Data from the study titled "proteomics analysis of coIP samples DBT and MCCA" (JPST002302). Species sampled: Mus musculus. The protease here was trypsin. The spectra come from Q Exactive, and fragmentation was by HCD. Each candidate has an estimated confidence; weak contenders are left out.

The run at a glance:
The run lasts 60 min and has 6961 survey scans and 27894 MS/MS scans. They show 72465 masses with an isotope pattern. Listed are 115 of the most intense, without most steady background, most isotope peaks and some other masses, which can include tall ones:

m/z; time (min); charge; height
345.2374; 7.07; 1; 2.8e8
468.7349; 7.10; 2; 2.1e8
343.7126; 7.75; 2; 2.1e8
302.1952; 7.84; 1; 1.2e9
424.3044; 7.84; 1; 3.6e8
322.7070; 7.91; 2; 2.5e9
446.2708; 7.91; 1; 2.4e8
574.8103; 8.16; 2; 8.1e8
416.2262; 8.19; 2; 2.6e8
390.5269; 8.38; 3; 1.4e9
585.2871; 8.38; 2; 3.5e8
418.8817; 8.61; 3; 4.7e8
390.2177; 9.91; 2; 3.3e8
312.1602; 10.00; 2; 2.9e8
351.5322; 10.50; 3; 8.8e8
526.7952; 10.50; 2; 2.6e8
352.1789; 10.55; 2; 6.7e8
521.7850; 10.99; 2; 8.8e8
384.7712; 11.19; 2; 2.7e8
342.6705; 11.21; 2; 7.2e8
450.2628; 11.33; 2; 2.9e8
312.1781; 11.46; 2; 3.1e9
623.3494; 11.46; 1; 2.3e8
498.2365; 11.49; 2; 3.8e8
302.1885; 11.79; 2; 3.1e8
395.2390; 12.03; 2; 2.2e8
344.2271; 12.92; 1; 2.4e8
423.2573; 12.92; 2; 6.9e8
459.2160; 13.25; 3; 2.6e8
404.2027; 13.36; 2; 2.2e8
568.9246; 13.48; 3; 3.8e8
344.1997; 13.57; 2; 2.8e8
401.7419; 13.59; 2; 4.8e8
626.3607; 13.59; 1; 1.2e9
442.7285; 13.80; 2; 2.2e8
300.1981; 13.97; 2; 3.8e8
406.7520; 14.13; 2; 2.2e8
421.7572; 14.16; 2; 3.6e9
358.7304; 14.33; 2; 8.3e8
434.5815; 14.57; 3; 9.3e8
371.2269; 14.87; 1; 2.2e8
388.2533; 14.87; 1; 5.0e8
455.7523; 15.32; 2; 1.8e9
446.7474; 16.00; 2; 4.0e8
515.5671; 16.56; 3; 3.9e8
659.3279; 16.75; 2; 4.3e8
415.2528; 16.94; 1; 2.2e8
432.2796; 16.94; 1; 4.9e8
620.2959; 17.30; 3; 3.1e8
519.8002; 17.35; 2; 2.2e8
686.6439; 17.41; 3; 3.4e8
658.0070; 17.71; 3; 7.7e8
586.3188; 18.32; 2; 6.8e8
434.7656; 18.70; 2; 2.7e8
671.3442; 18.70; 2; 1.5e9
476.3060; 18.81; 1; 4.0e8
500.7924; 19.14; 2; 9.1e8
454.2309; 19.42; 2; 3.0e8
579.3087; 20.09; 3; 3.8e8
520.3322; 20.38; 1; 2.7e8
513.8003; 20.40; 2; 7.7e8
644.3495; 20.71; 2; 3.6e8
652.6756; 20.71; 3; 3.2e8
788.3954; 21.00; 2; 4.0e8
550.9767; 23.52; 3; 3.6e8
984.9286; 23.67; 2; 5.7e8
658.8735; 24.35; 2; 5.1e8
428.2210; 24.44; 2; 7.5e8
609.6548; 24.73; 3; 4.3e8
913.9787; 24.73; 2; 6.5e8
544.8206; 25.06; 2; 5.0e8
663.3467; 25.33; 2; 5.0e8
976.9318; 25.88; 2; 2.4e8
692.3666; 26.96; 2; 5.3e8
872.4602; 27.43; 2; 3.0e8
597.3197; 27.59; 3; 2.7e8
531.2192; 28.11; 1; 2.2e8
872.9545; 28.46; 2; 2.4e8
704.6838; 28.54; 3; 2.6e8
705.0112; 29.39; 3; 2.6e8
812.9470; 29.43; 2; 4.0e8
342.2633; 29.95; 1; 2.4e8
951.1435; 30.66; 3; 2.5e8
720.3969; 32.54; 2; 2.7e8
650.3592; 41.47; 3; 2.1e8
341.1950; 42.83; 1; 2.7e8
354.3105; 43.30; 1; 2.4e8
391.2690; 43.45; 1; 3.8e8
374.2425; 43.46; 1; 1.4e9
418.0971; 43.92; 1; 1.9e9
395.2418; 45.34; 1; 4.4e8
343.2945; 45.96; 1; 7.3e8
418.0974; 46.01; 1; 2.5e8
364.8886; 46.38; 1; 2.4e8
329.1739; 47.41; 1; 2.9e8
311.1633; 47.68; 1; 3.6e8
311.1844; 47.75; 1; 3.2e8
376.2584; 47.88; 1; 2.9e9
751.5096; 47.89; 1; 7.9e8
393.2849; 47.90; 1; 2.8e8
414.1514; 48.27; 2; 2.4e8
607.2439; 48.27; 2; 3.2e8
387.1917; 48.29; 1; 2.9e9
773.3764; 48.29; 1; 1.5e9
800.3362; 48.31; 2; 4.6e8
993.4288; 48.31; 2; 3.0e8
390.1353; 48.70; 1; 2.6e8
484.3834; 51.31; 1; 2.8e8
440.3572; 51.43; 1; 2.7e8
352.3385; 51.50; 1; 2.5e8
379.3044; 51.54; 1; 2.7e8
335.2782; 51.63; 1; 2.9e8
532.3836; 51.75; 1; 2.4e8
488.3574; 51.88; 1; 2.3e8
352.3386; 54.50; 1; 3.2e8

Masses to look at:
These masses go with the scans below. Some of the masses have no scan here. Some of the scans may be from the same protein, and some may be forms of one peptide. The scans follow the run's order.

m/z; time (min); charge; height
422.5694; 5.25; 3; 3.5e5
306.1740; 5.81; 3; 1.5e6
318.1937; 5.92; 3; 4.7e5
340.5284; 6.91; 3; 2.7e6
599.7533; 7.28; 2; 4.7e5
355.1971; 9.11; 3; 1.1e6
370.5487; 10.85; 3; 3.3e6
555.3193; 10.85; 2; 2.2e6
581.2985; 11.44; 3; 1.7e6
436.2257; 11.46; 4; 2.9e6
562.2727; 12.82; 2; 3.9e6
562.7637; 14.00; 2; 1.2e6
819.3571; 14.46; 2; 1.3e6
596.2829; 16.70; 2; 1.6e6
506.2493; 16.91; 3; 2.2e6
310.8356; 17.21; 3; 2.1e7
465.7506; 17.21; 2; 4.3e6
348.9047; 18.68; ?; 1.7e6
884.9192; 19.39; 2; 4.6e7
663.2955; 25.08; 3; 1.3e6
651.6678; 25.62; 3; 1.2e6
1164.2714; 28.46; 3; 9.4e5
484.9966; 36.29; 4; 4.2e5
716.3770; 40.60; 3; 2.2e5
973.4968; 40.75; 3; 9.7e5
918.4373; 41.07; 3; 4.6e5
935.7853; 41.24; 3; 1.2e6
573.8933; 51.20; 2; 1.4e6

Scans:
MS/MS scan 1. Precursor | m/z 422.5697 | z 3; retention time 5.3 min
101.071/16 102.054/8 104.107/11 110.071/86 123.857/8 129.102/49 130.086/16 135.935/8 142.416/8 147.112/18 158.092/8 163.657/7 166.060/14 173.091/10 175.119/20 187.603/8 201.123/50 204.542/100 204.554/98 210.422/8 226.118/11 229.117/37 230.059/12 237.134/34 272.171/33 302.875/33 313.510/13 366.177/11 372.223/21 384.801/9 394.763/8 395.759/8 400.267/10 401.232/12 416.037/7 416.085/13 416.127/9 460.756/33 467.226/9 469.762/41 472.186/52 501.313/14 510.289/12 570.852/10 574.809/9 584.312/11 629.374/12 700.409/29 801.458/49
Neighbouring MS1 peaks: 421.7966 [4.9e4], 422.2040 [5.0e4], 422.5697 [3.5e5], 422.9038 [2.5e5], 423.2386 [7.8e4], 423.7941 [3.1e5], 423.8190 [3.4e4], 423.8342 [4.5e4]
ID: VEVHTAQTKPR
P(correct): 0.99
From: MAb 31C6 heavy chain (HC, A0A0B6VMB2)
Assignments:
ion	m/z
Imm-H	110.071
a2+	201.123
y7+	801.458
y8++	469.762
b2+	229.117
int VH	237.134
y8-H2O++	460.756
y2+	272.171
y6+	700.409
y1+	175.119
Imm-Q	101.071
y4+	501.313
y8+++	313.510
y5+	629.374
y9-H2O++	510.289
y7++	401.232
int EVH	366.177
int TA	173.091
y3+	400.267
y10-H2O++	574.809
int EVHT	467.226
Imm-E	102.054
y1-NH3+	158.092

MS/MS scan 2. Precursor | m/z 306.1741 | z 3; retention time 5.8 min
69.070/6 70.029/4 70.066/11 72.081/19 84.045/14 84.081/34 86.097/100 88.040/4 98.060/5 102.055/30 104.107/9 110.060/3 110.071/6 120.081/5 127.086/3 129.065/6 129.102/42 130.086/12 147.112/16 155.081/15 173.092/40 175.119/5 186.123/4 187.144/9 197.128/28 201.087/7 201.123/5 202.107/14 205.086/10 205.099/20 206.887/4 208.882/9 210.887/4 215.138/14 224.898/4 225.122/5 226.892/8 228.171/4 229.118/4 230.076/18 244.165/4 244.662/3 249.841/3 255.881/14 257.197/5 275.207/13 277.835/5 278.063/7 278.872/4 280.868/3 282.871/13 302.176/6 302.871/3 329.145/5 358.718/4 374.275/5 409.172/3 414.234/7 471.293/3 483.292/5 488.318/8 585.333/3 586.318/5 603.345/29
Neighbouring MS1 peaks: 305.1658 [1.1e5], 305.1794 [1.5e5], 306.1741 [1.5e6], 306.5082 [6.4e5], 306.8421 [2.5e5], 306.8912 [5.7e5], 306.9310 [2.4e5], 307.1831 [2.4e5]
ID: AEIDNVKK
P(correct): 0.99
From: Keratin, type II cytoskeletal 5 (KRT5, P13647, Homo sapiens) (or a close relative), a common contaminant
Assignments:
ion	m/z
Imm-L/I	86.097
y1-H2O+	129.102
a2+	173.092
Imm-K-NH3	84.081
Imm-E	102.055
y5+	603.345
Imm-V	72.081
y1+	147.112
Imm-E-H2O	84.045
y2+	275.207
y1-NH3+	130.086
y4+	488.318
b2+	201.087
y7-H2O++	414.234
y5++	302.176
y3+	374.275
int DNV	329.145
y5-NH3+	586.318
y2-H2O+	257.197
y6++	358.718
Imm-D	88.040
y4-NH3+	471.293
y4++	244.662
y5-H2O+	585.333

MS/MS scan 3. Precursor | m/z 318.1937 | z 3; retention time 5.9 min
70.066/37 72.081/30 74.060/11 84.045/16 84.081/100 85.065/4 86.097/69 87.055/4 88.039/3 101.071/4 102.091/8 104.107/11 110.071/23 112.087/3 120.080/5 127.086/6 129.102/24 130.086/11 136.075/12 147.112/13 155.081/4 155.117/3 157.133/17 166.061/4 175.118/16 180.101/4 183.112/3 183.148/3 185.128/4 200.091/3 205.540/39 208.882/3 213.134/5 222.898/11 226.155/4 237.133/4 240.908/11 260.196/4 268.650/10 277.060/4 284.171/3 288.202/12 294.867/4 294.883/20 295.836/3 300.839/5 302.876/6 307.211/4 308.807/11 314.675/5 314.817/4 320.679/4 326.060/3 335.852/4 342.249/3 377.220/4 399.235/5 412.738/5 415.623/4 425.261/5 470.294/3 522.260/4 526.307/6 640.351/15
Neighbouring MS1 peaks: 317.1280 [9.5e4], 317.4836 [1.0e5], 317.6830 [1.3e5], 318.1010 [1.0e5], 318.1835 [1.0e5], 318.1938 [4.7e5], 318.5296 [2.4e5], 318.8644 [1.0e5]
ID: KALNTHLR
P(correct): 0.99
From: Probable D-lactate dehydrogenase, mitochondrial (Ldhd, Q7TNG8)
Assignments:
ion	m/z
Imm-K-NH3	84.081
Imm-L/I	86.097
Imm-H	110.071
y1+	175.118
y5+	640.351
y2+	288.202
Imm-T	74.060
y4+	526.307
y3++	213.134
y3+	425.261
y7++	412.738
y6++	377.220
Imm-N	87.055
y5++	320.679
b2-NH3+	183.112
Imm-R-NH3	112.087

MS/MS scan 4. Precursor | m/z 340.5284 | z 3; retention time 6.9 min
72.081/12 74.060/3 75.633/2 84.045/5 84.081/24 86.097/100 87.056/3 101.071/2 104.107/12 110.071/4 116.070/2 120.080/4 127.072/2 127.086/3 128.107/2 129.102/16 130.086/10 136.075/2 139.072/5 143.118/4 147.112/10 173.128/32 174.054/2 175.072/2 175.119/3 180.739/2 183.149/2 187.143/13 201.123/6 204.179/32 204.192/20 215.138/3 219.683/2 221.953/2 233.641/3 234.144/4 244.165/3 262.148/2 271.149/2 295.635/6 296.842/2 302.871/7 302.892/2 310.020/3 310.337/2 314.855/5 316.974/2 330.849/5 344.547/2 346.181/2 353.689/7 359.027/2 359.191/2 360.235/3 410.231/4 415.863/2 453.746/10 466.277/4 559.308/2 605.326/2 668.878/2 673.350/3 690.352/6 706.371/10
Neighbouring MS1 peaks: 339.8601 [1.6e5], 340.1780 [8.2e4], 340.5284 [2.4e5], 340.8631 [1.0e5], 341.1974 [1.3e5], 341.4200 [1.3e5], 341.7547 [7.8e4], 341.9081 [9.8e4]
ID: LSITKD[Methyl]NSK
P(correct): 0.50
Also possible: LSITK[Methyl]DNSK 0.40
The doubt is over which residue is modified.
From: CP1-10 heavy chain variable region (CP1-10VH, B5UB62)
Assignments for the leading candidate:
ion	m/z
Imm-L/I	86.097
a2+	173.128
Imm-K-NH3	84.081
y1-H2O+	129.102
int IT-CO	187.143
y6+	706.371
y8++	453.746
y1+	147.112
y1-NH3+	130.086
y6++	353.689
b2+	201.123
y7++	410.231
y2+	234.144
y1++	74.060
int IT	215.138
Imm-N	87.056
int TKD[Methyl]	359.191
y5+	605.326

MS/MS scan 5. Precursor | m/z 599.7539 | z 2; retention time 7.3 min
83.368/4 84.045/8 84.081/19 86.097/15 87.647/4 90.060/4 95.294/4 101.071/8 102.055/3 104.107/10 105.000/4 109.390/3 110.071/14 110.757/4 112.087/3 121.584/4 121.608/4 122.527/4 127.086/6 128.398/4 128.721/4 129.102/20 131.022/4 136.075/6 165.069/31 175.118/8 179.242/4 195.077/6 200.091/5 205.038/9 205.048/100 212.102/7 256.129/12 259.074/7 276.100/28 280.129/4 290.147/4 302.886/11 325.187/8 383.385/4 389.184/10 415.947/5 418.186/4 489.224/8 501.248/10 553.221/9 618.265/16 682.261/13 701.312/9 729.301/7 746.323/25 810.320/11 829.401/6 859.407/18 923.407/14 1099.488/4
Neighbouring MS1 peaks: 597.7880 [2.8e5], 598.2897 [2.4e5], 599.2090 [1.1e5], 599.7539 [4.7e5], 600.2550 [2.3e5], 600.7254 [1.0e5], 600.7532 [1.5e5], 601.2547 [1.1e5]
ID: M[Oxidation]QLQEAC[Carbamidomethyl]M[Oxidation]R
P(correct): 0.99
From: Tripartite motif-containing protein 72 (Trim72, Q1XH17)
Assignments:
ion	m/z
b2+	276.100
y6-CH4SO+	746.323
y7-CH4SO+	859.407
y5-CH4SO+	618.265
Imm-L/I	86.097
y7+	923.407
y5+	682.261
y6+	810.320
b3+	389.184
y4+	553.221
Imm-E-H2O	84.045
y4-CH4SO+	489.224
y1+	175.118
Imm-Q	101.071
b3-CH4SO+	325.187
b2-NH3+	259.074
b2-CH4SO+	212.102
y3-CH4SO+	418.186
Imm-E	102.055
Imm-R-NH3	112.087

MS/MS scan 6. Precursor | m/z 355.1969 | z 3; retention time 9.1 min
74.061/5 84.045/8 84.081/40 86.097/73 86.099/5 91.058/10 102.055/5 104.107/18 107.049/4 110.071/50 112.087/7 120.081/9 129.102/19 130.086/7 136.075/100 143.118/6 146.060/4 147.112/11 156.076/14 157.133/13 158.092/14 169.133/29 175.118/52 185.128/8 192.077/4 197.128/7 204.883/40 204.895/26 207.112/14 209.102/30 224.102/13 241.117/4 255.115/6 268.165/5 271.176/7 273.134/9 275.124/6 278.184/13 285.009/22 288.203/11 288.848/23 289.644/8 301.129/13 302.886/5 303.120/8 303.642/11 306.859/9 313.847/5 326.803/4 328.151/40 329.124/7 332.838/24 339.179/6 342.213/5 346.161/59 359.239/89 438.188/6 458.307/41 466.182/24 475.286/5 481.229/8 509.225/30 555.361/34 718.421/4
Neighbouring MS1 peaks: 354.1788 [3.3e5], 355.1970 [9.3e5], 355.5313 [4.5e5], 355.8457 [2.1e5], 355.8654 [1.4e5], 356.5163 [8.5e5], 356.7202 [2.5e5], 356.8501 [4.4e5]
ID: AHHYPVALR
P(correct): 0.99
From: Fas-activated serine/threonine kinase (Fastk, Q9JIX9)
Assignments:
ion	m/z
Imm-Y	136.075
y3+	359.239
Imm-L/I	86.097
b3+	346.161
y1+	175.118
Imm-H	110.071
y4+	458.307
b3-H2O+	328.151
y5+	555.361
b2+	209.102
b4+	509.225
int PV-CO	169.133
y1-NH3+	158.092
int AL-CO	157.133
y5++	278.184
int HY	301.129
b5++	303.642
y2+	288.203
int HY-CO	273.134
a4+	481.229
int AL	185.128
y2-NH3+	271.176
int PV	197.128
Imm-R-NH3	112.087
int HH	275.124
int HHY	438.188
b4++	255.115
int PVA	268.165
y3-NH3+	342.213
y6+	718.421

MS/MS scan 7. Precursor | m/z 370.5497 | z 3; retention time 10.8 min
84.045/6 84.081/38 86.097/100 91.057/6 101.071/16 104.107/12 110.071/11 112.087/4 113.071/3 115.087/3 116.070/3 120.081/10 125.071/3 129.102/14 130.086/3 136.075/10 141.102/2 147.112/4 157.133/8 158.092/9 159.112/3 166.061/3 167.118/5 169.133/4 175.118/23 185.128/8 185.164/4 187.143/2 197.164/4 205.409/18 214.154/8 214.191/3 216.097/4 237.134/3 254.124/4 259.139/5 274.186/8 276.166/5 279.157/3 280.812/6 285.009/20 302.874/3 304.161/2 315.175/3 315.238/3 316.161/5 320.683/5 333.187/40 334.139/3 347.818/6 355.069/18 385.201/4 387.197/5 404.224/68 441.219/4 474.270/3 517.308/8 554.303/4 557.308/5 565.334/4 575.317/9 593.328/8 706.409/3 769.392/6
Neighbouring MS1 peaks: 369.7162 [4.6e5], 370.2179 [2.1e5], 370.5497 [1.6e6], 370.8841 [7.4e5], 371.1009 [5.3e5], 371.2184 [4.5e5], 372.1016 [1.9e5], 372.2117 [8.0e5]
ID: KIYSTLAGTR
P(correct): 0.99
From: Electrogenic aspartate/glutamate antiporter SLC25A12, mitochondrial (Slc25a12, Q8BH59)
Assignments:
ion	m/z
Imm-L/I	86.097
y4+	404.224
y3+	333.187
Imm-K-NH3	84.081
y1+	175.118
Imm-Y	136.075
b5-H2O+	575.317
y1-NH3+	158.092
y5+	517.308
b5+	593.328
int LA-CO	157.133
int LA	185.128
y4-NH3+	387.197
y3-NH3+	316.161
y2-NH3+	259.139
y2+	276.166
a5+	565.334
Imm-R-NH3	112.087
y3-H2O+	315.175
a2+	214.191
b4-H2O+	474.270
b6+	706.409

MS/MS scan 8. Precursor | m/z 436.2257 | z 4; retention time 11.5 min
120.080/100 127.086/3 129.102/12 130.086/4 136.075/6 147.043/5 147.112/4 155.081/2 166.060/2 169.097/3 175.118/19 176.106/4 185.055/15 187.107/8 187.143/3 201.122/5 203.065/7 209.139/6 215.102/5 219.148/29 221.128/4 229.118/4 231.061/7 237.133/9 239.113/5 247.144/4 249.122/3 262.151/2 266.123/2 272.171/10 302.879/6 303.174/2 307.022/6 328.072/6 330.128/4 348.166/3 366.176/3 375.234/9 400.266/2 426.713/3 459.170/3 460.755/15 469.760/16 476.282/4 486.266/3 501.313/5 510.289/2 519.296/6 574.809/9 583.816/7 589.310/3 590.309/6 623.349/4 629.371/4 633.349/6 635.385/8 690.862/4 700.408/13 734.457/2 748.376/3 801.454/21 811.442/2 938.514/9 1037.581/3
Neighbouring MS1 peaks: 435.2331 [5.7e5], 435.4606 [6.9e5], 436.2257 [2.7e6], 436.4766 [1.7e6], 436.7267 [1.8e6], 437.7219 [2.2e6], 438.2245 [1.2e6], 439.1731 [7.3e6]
Relative to scan 1, the neutral mass is about 476.19 Da heavier. The peaks in common include scan 1's y1+, y2+, y3+, y4+, y5+, y6+, y7+ and y8++.
ID: FVDDVEVHTAQTKPR
P(correct): 0.99
From: MAb 31C6 heavy chain (HC, A0A0B6VMB2)
Assignments:
ion	m/z
Imm-F	120.080
a2+	219.148
y7+	801.454
y1+	175.118
y8++	469.760
y8-H2O++	460.755
y6+	700.408
y2+	272.171
int VH	237.133
y8+	938.514
y10-H2O++	574.809
int VD-CO	187.107
y10++	583.816
int DD	231.061
int DD-CO	203.065
y9++	519.296
y11++	633.349
int VH-CO	209.139
int VE-CO	201.122
int HT	239.113
y4+	501.313
int VD	215.102
int VDD	330.128
int VE	229.118
y5+	629.371
y12++	690.862
b2+	247.144
y9+	1037.581
y13++	748.376
int EVH	366.176
int DDVE	459.170
int EVH-H2O	348.166
y9-H2O++	510.289
y3+	400.266

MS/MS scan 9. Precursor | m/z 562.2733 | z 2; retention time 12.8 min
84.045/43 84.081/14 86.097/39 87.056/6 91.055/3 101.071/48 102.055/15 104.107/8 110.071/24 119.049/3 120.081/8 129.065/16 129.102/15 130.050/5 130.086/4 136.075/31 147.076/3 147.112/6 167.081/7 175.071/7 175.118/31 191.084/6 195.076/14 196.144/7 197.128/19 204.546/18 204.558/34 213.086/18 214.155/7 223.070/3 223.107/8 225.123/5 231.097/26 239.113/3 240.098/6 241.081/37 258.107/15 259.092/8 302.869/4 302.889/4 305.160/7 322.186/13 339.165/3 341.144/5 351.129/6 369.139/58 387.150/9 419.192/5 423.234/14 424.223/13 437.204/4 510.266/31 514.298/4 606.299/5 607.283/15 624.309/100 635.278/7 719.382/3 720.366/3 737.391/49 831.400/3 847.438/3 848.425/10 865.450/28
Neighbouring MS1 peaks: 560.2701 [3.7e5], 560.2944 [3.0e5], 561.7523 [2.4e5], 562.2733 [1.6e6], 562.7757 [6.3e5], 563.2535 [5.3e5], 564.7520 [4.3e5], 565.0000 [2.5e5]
ID: EEQINSTFR
P(correct): 0.99
From: MAb 31C6 heavy chain (HC, A0A0B6VMB2)
Assignments:
ion	m/z
y5+	624.309
b3-H2O+	369.139
y6+	737.391
Imm-Q	101.071
Imm-E-H2O	84.045
Imm-L/I	86.097
b2-H2O+	241.081
y1+	175.118
y4+	510.266
y7+	865.450
a2+	231.097
a1+	102.055
y5-NH3+	607.283
int EQ	258.107
y3+	423.234
y2+	322.186
y7-H2O++	424.223
y7-NH3+	848.425
b3+	387.150
Imm-F	120.081
b2+	259.092
y2-NH3+	305.160
Imm-N	87.056
int EQ-H2O	240.098
y5-H2O+	606.299
y7-H2O+	847.438
y6-NH3+	720.366
y6-H2O+	719.382

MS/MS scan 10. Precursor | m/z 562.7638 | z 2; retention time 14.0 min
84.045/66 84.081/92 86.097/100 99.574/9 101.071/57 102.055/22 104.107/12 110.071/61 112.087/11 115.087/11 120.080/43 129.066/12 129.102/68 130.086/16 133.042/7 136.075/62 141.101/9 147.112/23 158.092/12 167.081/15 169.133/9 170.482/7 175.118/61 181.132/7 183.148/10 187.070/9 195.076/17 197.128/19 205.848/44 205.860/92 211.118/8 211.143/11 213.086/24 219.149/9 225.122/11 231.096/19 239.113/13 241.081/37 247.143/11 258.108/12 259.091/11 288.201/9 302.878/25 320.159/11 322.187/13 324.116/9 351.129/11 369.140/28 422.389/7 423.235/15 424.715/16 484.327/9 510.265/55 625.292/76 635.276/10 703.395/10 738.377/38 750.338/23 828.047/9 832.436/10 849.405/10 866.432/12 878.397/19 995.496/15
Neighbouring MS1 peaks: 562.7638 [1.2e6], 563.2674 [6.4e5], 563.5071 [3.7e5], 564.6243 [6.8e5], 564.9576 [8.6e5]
Relative to scan 9, the neutral mass is about 0.98 Da heavier. Recurring here: that scan's b2+, y1+, y2+, y3+ and y4+. Shifted by that mass: that scan's y5+ to 625.292, y6+ to 738.377, y7+ to 866.432.
ID: EEQIN[Deamidated]STFR
P(correct): 0.99
From: MAb 31C6 heavy chain (HC, A0A0B6VMB2)
Assignments:
ion	m/z
Imm-L/I	86.097
y5+	625.292
Imm-E-H2O	84.045
y1+	175.118
Imm-Q	101.071
y4+	510.265
Imm-F	120.080
y6+	738.377
b2-H2O+	241.081
b3-H2O+	369.140
a1+	102.055
a2+	231.096
y7-H2O++	424.715
y3+	423.235
y2+	322.187
y7+	866.432
y1-NH3+	158.092
b2+	259.091
Imm-R-NH3	112.087
y7-NH3+	849.405

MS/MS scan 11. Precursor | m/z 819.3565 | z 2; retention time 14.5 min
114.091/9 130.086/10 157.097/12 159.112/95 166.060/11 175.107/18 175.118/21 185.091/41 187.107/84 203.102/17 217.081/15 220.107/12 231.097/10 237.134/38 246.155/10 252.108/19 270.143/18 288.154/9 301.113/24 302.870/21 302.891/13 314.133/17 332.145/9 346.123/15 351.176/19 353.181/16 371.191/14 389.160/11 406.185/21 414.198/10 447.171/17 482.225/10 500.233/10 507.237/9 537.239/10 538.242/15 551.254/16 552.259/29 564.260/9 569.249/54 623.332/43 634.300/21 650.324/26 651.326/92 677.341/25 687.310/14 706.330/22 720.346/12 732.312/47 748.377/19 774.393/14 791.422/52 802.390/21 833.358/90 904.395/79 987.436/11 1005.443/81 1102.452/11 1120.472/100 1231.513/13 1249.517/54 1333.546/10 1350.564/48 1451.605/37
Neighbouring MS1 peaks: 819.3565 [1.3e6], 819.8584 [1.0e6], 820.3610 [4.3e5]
ID: SVTTEDTATYYC[Carbamidomethyl]AR
P(correct): 0.99
From: Igh protein (Igh, Q5U413) (or a close relative)
Assignments:
ion	m/z
y9+	1120.472
a2+	159.112
y6+	833.358
b2+	187.107
y8+	1005.443
y7+	904.395
y4+	569.249
y10+	1249.517
y11+	1350.564
y5+	732.312
int TT-H2O	185.091
y12+	1451.605
y3+	406.185
y1+	175.118
int TT-CO	175.107
b3-H2O+	270.143
int TTE-H2O	314.133
int TTED	447.171
int TT	203.102
int DT	217.081
int TED	346.123
b4-H2O+	371.191
y8-H2O+	987.436
y3-NH3+	389.160
y9-H2O+	1102.452
b5-H2O+	500.233
int TE	231.097
y2+	246.155
b3+	288.154
int TTE	332.145

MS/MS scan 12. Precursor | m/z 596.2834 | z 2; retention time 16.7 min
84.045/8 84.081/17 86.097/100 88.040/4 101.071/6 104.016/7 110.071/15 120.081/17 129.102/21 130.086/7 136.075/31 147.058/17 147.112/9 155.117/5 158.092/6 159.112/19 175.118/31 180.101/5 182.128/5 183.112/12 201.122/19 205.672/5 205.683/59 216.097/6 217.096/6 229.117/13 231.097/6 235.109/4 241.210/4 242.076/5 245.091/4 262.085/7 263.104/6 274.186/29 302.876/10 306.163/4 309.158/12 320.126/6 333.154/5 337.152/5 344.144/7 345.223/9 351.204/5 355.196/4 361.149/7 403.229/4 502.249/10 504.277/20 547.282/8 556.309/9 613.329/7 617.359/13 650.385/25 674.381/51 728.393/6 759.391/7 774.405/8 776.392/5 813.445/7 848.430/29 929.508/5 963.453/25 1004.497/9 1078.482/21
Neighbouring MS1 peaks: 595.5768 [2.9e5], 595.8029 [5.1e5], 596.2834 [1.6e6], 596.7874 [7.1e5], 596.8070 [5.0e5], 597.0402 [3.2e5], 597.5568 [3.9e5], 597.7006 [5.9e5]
ID: LDDC[Propionamide]GLTEVR
P(correct): 0.90
From: Ribonuclease inhibitor (Rnh1, Q91VI7)
Assignments:
ion	m/z
Imm-L/I	86.097
y6+	674.381
y1+	175.118
y2+	274.186
y7+	848.430
y8+	963.453
y9+	1078.482
y4+	504.277
a2+	201.122
y5+	617.359
b2+	229.117
Imm-E-H2O	84.045
b3+	344.144
y1-NH3+	158.092
int TE	231.097
Imm-D	88.040
y3+	403.229

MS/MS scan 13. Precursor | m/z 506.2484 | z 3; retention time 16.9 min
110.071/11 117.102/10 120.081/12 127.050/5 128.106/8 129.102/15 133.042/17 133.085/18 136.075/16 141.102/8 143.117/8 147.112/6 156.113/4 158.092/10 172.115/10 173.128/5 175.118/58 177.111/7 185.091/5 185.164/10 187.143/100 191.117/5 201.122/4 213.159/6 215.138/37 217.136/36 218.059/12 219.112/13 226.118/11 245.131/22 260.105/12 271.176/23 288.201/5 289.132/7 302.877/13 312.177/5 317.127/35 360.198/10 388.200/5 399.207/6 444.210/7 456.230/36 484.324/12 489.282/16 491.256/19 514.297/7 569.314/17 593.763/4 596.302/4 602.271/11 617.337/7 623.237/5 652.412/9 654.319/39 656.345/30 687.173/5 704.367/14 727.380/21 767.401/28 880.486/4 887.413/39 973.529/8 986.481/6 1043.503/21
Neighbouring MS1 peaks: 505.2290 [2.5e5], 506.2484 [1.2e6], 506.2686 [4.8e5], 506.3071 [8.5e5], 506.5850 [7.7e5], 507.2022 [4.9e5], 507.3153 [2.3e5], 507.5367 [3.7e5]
ID: TLVC[Carbamidomethyl]GVC[Carbamidomethyl]ASLGSHR
P(correct): 0.99
From: Tripartite motif-containing protein 72 (Trim72, Q1XH17)
Assignments:
ion	m/z
a2+	187.143
y1+	175.118
y8+	887.413
b2+	215.138
y4+	456.230
int VC[Carbamidomethyl]G	317.127
y6+	656.345
y7+	727.380
y10+	1043.503
y5+	569.314
Imm-C(cam)	133.042
int VC[Carbamidomethyl]	260.105
int C[Carbamidomethyl]G	218.059
Imm-H	110.071
y11++	602.271
int LV-CO	185.164
y1-NH3+	158.092
y8++	444.210
int LV	213.159
y3+	399.207
y9+	986.481
y2+	312.177
int SL-CO	173.128
int SL	201.122

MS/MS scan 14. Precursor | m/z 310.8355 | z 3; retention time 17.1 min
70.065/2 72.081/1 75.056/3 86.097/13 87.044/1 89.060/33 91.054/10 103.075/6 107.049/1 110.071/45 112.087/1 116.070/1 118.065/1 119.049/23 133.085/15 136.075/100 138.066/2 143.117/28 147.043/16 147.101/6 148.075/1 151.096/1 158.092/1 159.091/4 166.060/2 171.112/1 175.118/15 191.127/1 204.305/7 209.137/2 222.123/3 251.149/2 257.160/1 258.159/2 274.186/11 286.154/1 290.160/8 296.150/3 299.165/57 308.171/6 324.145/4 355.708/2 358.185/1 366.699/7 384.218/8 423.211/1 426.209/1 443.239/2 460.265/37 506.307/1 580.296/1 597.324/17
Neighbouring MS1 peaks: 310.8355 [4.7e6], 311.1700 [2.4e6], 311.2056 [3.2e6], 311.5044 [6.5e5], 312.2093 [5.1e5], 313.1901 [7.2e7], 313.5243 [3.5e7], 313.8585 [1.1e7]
ID: YGIHWVR
P(correct): 0.99
From: CP1-10 heavy chain variable region (CP1-10VH, B5UB62)
Assignments:
ion	m/z
Imm-Y	136.075
y4++	299.165
Imm-H	110.071
y3+	460.265
int GI-CO	143.117
y4+	597.324
y1+	175.118
Imm-L/I	86.097
y2+	274.186
y6++	384.218
int GIH	308.171
int HW	324.145
Imm-W	159.091
y3-NH3++	222.123
int HW-CO	296.150
int WV-CO	258.159
int IH	251.149
y3-NH3+	443.239
y5++	355.708
int GI	171.112
y1-NH3+	158.092
int WV	286.154
y2-NH3+	257.160
Imm-V	72.081
Imm-R-NH3	112.087
y4-NH3+	580.296
int HWV	423.211

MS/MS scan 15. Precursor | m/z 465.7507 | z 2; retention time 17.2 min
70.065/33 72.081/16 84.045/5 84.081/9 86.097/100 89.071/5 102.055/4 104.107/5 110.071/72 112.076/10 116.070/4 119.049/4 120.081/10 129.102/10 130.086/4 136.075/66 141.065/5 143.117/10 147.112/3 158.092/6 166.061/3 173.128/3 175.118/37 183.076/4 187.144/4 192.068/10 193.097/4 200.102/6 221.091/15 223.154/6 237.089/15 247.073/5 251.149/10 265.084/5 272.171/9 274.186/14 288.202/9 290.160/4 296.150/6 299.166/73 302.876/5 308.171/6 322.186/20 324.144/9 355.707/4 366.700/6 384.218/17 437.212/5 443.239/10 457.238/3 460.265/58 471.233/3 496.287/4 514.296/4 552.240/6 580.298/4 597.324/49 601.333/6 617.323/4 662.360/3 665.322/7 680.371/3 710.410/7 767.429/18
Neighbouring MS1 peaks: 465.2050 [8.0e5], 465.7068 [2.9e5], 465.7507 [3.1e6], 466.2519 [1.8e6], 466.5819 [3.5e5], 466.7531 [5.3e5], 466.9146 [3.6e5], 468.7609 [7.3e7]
Same neutral mass as scan 14, at another charge and at about the same time. Recurring here: scan 14's y1+, y2+, y3+, y4+, y4++, y5++ and y6++.
ID: YGIHWVR
P(correct): 0.99
From: CP1-10 heavy chain variable region (CP1-10VH, B5UB62)
Assignments:
ion	m/z
Imm-L/I	86.097
y4++	299.166
Imm-H	110.071
Imm-Y	136.075
y3+	460.265
y4+	597.324
y1+	175.118
y6+	767.429
y6++	384.218
Imm-V	72.081
b2+	221.091
y2+	274.186
int IH	251.149
y3-NH3+	443.239
int HW	324.144
y5+	710.410
int IH-CO	223.154
y1-NH3+	158.092
int GIH	308.171
int HW-CO	296.150
y5++	355.707
a2+	193.097
y4-NH3+	580.298
b4+	471.233
precursor-NH3++	457.238

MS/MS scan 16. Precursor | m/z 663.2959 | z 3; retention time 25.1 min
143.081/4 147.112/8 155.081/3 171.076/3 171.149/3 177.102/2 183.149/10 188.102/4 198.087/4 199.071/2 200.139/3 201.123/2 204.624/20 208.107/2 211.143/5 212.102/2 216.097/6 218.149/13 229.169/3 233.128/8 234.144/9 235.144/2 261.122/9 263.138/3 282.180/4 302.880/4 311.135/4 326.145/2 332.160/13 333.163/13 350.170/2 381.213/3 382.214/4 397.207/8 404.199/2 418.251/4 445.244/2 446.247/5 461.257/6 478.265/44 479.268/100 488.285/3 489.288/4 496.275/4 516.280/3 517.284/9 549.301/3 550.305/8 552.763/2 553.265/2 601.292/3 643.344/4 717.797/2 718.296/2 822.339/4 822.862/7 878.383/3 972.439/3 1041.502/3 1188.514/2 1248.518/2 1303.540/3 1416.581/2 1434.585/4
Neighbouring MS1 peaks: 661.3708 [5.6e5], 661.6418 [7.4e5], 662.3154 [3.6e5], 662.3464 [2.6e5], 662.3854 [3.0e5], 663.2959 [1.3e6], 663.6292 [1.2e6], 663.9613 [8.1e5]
ID: NTQPIMDTDGSYFVYSK and a sodium ion in place of a proton (+21.982 Da), position not fixed by the fragments
P(correct): 0.90
From: MAb 31C6 heavy chain (HC, A0A0B6VMB2)
Assignments:
ion	m/z
y4-H2O+	478.265
int VYS-H2O	332.160
y2+	234.144
y1+	147.112
y3+	397.207
y14++	822.862
b2+	216.097
y12+	1434.585
a2+	188.102
b2-H2O+	198.087
y4+	496.275
y5+	643.344
y15-NH3++	878.383
y11+	1303.540
b3-H2O+	326.145
y12++ isotope	718.296
y12-H2O+	1416.581
int VYS	350.170
y12++	717.797
y10+	1188.514
b2-NH3+	199.071

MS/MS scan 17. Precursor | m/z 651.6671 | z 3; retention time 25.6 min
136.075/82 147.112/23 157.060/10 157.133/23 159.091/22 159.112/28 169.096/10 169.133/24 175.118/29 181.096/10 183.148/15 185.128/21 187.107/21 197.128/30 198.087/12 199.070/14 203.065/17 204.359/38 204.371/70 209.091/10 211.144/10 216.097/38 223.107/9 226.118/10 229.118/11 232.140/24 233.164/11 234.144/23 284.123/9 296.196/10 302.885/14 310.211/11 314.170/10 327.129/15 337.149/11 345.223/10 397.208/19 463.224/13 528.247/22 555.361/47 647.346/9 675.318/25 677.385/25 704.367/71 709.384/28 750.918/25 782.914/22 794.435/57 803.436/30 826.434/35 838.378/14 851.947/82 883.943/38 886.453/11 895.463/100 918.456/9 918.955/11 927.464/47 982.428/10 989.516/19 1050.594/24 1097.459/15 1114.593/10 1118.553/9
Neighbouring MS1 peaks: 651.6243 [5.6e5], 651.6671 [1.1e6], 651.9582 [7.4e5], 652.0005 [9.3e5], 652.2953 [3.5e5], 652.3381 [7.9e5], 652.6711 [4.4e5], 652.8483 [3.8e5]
ID: VSDSFFRPSVM[Oxidation]EPILGR
P(correct): 0.99
From: Perilipin-1 (Plin1, Q8CGN5)
Assignments:
ion	m/z
y16-CH4SO++	895.463
y15-CH4SO++	851.947
y14-CH4SO++	794.435
y5+	555.361
y16++	927.464
y15++	883.943
y14++	826.434
y1+	175.118
a2+	159.112
y12++	709.384
y12-CH4SO++	677.385
y13-CH4SO++	750.918
y2+	232.140
y10-CH4SO+	1050.594
y13++	782.914
b2+	187.107
y16-NH3++	918.955
y3+	345.223
b2-H2O+	169.096
y10+	1114.593
b3-H2O+	284.123
b8-H2O+	918.456
Likely interfering peptide: NTEPVLDSDGSYFMYSK, charge 3, m/z 651.62; its peaks: y1+ 147.112, b2+ 216.097, y2+ 234.144, y3+ 397.208, y4+ 528.247, y5+ 675.318, y6+ 838.378, y8+ 982.428, y9+ 1097.459

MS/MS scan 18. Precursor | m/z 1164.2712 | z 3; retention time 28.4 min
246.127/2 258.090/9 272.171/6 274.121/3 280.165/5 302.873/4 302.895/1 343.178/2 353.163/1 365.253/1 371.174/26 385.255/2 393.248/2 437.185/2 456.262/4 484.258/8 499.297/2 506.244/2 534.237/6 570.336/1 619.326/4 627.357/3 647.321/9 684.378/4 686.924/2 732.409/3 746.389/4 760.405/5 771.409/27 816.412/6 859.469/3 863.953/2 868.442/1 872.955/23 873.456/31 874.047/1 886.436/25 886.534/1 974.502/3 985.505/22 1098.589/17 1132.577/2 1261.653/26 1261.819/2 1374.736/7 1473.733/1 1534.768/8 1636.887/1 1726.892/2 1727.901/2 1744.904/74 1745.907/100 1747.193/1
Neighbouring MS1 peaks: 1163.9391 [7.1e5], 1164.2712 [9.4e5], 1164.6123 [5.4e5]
ID: unknown

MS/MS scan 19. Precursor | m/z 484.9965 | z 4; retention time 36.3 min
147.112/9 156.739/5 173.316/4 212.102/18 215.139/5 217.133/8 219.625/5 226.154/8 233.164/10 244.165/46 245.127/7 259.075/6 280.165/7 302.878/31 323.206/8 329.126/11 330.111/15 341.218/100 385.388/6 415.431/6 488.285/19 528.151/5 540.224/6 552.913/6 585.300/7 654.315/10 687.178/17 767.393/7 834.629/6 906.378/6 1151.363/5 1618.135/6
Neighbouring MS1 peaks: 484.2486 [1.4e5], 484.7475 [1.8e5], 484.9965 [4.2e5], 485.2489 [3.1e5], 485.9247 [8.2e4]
ID: RQNGDDPLMTYRFPPK isolated at M+2
P(correct): 0.85
From: Prelamin-A/C (Lmna, P48678)
Assignments:
ion	m/z
y3+	341.218
y2+	244.165
y4+	488.285
y1+	147.112
y2-H2O+	226.154
int FP-CO	217.133
y3-H2O+	323.206
int FP	245.127

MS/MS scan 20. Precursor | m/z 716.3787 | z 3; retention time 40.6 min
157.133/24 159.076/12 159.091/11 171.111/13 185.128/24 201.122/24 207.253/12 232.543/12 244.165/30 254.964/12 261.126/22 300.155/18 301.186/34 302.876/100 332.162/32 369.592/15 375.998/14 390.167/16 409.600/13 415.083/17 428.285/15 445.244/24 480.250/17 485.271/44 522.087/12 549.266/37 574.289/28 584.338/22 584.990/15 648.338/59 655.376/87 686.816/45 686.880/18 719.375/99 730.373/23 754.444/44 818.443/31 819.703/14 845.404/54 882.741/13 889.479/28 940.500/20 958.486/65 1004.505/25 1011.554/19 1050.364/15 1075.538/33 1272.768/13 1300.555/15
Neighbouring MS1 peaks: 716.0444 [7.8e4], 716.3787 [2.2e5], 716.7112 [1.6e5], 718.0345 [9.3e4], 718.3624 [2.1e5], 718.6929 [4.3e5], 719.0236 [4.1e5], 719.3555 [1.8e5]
ID: unidentified

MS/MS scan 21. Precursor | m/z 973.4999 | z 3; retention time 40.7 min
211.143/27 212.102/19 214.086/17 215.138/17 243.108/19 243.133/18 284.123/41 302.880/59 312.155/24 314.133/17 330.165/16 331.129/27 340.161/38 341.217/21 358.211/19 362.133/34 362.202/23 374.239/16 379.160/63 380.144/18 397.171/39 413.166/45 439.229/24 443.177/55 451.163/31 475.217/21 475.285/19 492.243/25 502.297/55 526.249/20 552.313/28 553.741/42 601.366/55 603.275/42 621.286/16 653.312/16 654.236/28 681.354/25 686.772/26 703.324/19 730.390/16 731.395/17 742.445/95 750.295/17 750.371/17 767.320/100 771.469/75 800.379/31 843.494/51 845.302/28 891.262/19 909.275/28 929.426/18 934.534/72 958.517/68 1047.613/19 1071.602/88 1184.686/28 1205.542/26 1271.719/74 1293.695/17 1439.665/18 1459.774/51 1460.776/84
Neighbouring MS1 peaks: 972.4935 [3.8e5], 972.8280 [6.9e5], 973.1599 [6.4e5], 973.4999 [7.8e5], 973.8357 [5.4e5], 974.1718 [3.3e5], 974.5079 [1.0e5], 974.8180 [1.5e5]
ID: FM[Oxidation]C[Carbamidomethyl]AQLPNQVLESISIIDTPGILSGAK
P(correct): 0.90
From: EH domain-containing protein 2 (Ehd2, Q8BH64)
Assignments:
ion	m/z
b6+	767.320
y8+	742.445
y11+	1071.602
y13+	1271.719
y10+	958.517
y9+	843.494
int PNQ	340.161
b7-CH4SO+	800.379
b5+	654.236
int PNQVL	552.313
y12+	1184.686
b10+	1205.542
int PNQVLE	681.354
int LES-H2O	312.155
int PNQV	439.229
y4+	362.202
int QVL	341.217
b6-CH4SO+	703.324
y5+	475.285
int DTP	314.133
b6-NH3+	750.295
int LES	330.165

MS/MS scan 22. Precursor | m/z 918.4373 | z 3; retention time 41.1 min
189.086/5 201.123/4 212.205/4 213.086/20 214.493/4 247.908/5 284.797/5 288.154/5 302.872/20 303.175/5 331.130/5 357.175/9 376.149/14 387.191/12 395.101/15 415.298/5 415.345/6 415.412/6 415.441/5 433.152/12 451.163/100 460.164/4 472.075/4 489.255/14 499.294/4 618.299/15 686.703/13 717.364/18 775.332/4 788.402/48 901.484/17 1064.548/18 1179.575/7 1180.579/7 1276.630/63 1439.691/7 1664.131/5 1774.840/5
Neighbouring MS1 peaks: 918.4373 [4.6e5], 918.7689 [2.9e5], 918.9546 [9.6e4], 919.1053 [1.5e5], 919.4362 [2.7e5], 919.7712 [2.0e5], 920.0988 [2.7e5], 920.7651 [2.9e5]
ID: none found

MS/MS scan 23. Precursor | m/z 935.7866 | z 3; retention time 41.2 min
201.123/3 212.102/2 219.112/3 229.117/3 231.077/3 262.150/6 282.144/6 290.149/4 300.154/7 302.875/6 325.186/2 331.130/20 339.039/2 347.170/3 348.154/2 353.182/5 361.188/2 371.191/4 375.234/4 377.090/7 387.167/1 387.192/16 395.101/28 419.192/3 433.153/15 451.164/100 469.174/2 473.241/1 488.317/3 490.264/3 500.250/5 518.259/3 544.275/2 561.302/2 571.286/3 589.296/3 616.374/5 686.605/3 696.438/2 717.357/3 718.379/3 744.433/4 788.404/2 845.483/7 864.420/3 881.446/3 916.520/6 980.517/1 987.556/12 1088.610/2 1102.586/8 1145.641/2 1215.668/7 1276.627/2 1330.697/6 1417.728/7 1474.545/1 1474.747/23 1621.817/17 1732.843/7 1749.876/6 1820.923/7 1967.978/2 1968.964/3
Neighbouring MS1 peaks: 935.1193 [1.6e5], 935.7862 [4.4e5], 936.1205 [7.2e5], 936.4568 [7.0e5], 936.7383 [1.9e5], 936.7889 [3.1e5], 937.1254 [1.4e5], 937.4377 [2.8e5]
ID: no peptide assigned

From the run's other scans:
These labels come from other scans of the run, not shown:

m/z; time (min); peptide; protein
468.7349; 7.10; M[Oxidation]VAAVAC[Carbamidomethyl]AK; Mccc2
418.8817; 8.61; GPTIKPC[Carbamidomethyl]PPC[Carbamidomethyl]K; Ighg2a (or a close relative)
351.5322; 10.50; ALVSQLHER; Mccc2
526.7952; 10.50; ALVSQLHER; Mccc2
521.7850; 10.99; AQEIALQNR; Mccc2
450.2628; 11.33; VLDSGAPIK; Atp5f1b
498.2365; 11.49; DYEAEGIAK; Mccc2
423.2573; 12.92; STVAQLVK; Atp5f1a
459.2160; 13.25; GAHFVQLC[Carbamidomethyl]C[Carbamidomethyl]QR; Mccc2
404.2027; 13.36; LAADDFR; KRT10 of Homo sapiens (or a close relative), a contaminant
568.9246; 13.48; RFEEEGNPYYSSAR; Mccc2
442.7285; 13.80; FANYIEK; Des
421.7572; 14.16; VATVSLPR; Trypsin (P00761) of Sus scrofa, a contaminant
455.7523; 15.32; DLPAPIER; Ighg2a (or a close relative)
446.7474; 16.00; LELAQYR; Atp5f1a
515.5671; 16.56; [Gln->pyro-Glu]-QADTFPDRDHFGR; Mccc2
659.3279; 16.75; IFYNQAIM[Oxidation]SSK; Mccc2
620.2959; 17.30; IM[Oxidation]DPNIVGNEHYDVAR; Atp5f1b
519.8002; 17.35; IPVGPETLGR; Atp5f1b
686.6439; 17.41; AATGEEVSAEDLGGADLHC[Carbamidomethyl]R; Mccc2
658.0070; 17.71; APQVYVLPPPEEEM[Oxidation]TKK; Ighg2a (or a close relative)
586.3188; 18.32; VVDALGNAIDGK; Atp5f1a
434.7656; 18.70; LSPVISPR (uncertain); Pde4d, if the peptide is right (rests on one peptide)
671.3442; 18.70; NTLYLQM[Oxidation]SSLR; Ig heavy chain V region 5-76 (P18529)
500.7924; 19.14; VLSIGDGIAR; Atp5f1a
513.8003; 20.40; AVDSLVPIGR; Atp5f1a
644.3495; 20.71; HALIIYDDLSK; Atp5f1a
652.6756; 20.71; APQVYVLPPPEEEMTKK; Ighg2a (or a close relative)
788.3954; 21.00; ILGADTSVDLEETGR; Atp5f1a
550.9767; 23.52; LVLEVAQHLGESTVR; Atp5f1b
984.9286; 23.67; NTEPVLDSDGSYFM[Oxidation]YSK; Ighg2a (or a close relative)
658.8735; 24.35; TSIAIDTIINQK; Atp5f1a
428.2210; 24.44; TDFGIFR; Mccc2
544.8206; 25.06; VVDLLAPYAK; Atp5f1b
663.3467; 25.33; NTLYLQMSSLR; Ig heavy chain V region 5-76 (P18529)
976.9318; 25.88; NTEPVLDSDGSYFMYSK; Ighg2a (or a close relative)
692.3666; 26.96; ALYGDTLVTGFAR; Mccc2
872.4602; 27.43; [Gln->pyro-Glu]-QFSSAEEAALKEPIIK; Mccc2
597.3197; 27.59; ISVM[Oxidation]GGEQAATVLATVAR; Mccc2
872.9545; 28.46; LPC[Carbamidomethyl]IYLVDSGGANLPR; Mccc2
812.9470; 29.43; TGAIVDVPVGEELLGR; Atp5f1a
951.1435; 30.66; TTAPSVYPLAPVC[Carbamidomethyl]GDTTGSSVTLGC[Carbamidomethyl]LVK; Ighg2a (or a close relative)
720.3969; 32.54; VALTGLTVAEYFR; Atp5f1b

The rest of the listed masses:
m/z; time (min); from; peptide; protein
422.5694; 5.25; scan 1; VEVHTAQTKPR; MAb 31C6 heavy chain (A0A0B6VMB2)
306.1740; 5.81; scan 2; AEIDNVKK; KRT5 of Homo sapiens (or a close relative), a contaminant
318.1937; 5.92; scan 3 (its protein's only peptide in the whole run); KALNTHLR; Ldhd (rests on one peptide)
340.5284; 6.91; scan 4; LSITKD[Methyl]NSK (site uncertain); CP1-10VH
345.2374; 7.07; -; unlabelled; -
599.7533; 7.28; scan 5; M[Oxidation]QLQEAC[Carbamidomethyl]M[Oxidation]R; Trim72
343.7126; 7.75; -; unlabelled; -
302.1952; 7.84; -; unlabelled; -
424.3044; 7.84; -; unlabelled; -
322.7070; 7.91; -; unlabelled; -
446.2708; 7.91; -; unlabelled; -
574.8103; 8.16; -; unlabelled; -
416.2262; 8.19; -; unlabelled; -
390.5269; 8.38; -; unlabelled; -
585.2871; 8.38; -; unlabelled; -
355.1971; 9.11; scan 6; AHHYPVALR; Fastk
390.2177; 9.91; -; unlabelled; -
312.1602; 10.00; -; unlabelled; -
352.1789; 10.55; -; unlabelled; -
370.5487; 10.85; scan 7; KIYSTLAGTR; Slc25a12
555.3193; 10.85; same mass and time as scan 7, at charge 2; KIYSTLAGTR; Slc25a12
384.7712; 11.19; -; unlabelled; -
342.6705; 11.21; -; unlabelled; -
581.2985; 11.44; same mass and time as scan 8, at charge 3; FVDDVEVHTAQTKPR; MAb 31C6 heavy chain (A0A0B6VMB2)
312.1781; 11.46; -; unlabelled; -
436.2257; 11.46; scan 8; FVDDVEVHTAQTKPR; MAb 31C6 heavy chain (A0A0B6VMB2)
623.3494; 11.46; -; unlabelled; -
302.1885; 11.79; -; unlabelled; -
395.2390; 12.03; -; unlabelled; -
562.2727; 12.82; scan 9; EEQINSTFR; MAb 31C6 heavy chain (A0A0B6VMB2)
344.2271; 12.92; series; probably an ethoxylated polymer, in a series with steps of C2H4O; -
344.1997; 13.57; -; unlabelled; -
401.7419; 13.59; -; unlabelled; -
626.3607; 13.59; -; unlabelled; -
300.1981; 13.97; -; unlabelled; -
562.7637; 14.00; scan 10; EEQIN[Deamidated]STFR; MAb 31C6 heavy chain (A0A0B6VMB2)
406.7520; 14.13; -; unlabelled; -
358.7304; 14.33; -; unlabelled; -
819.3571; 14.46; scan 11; SVTTEDTATYYC[Carbamidomethyl]AR; Igh (or a close relative)
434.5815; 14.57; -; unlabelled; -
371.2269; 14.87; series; probably an ethoxylated polymer, in a series with steps of C2H4O; -
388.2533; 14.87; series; probably an ethoxylated polymer, in a series with steps of C2H4O; -
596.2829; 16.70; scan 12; LDDC[Propionamide]GLTEVR; Rnh1
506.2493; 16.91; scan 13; TLVC[Carbamidomethyl]GVC[Carbamidomethyl]ASLGSHR; Trim72
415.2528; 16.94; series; probably an ethoxylated polymer, in a series with steps of C2H4O; -
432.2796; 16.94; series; probably an ethoxylated polymer, in a series with steps of C2H4O; -
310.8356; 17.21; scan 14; YGIHWVR; CP1-10VH
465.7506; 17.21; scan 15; YGIHWVR; CP1-10VH
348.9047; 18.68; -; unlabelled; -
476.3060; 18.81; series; probably an ethoxylated polymer, in a series with steps of C2H4O; -
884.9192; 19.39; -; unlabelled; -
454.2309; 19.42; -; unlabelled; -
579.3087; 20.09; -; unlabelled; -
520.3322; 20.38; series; probably an ethoxylated polymer, in a series with steps of C2H4O; -
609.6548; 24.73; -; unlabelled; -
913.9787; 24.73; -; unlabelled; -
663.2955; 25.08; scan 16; NTQPIMDTDGSYFVYSK + a sodium ion in place of a proton (+21.982 Da) (site open); MAb 31C6 heavy chain (A0A0B6VMB2)
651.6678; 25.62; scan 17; VSDSFFRPSVM[Oxidation]EPILGR; Plin1
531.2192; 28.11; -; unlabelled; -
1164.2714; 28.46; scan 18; unlabelled; -
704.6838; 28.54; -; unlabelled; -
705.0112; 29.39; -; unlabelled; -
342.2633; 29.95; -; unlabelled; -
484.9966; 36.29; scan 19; RQNGDDPLMTYRFPPK isolated at M+2; Lmna
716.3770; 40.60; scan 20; unlabelled; -
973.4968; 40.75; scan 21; FM[Oxidation]C[Carbamidomethyl]AQLPNQVLESISIIDTPGILSGAK; Ehd2
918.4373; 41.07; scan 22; unlabelled; -
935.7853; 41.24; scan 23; unlabelled; -
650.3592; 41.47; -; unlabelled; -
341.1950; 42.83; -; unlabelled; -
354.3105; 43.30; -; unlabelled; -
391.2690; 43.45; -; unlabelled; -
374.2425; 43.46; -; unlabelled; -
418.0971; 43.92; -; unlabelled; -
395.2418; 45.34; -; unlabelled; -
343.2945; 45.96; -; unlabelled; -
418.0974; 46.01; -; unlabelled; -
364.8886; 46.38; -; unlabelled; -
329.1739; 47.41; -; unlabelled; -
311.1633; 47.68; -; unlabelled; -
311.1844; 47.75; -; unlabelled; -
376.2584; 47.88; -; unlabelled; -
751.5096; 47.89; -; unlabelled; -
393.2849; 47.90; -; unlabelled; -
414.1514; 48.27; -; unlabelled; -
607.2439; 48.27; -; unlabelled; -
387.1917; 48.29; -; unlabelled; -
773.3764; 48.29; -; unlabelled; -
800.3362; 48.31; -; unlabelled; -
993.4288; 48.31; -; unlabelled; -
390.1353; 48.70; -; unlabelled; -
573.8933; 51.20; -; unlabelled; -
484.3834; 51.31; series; probably an ethoxylated polymer, in a series with steps of C2H4O; -
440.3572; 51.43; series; probably an ethoxylated polymer, in a series with steps of C2H4O; -
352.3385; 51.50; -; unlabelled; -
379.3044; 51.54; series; probably an ethoxylated polymer, in a series with steps of C2H4O; -
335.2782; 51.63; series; probably an ethoxylated polymer, in a series with steps of C2H4O; -
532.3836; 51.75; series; probably an ethoxylated polymer, in a series with steps of C2H4O; -
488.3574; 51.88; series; probably an ethoxylated polymer, in a series with steps of C2H4O; -
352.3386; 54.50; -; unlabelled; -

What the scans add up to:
- Scans 1, 8, 9, 10 and 16: 4 peptides of MAb 31C6 heavy chain (HC, A0A0B6VMB2). These scans cover residues 291-314 and 406-422 of its 460 residues.
- Scans 4, 14 and 15: 2 peptides of CP1-10 heavy chain variable region (CP1-10VH, B5UB62). These scans cover residues 32-38 and 67-75 of its 119 residues.
- Scans 5 and 13: 2 peptides of Tripartite motif-containing protein 72 (Trim72, Q1XH17). These scans cover residues 102-115 and 138-146 of its 477 residues.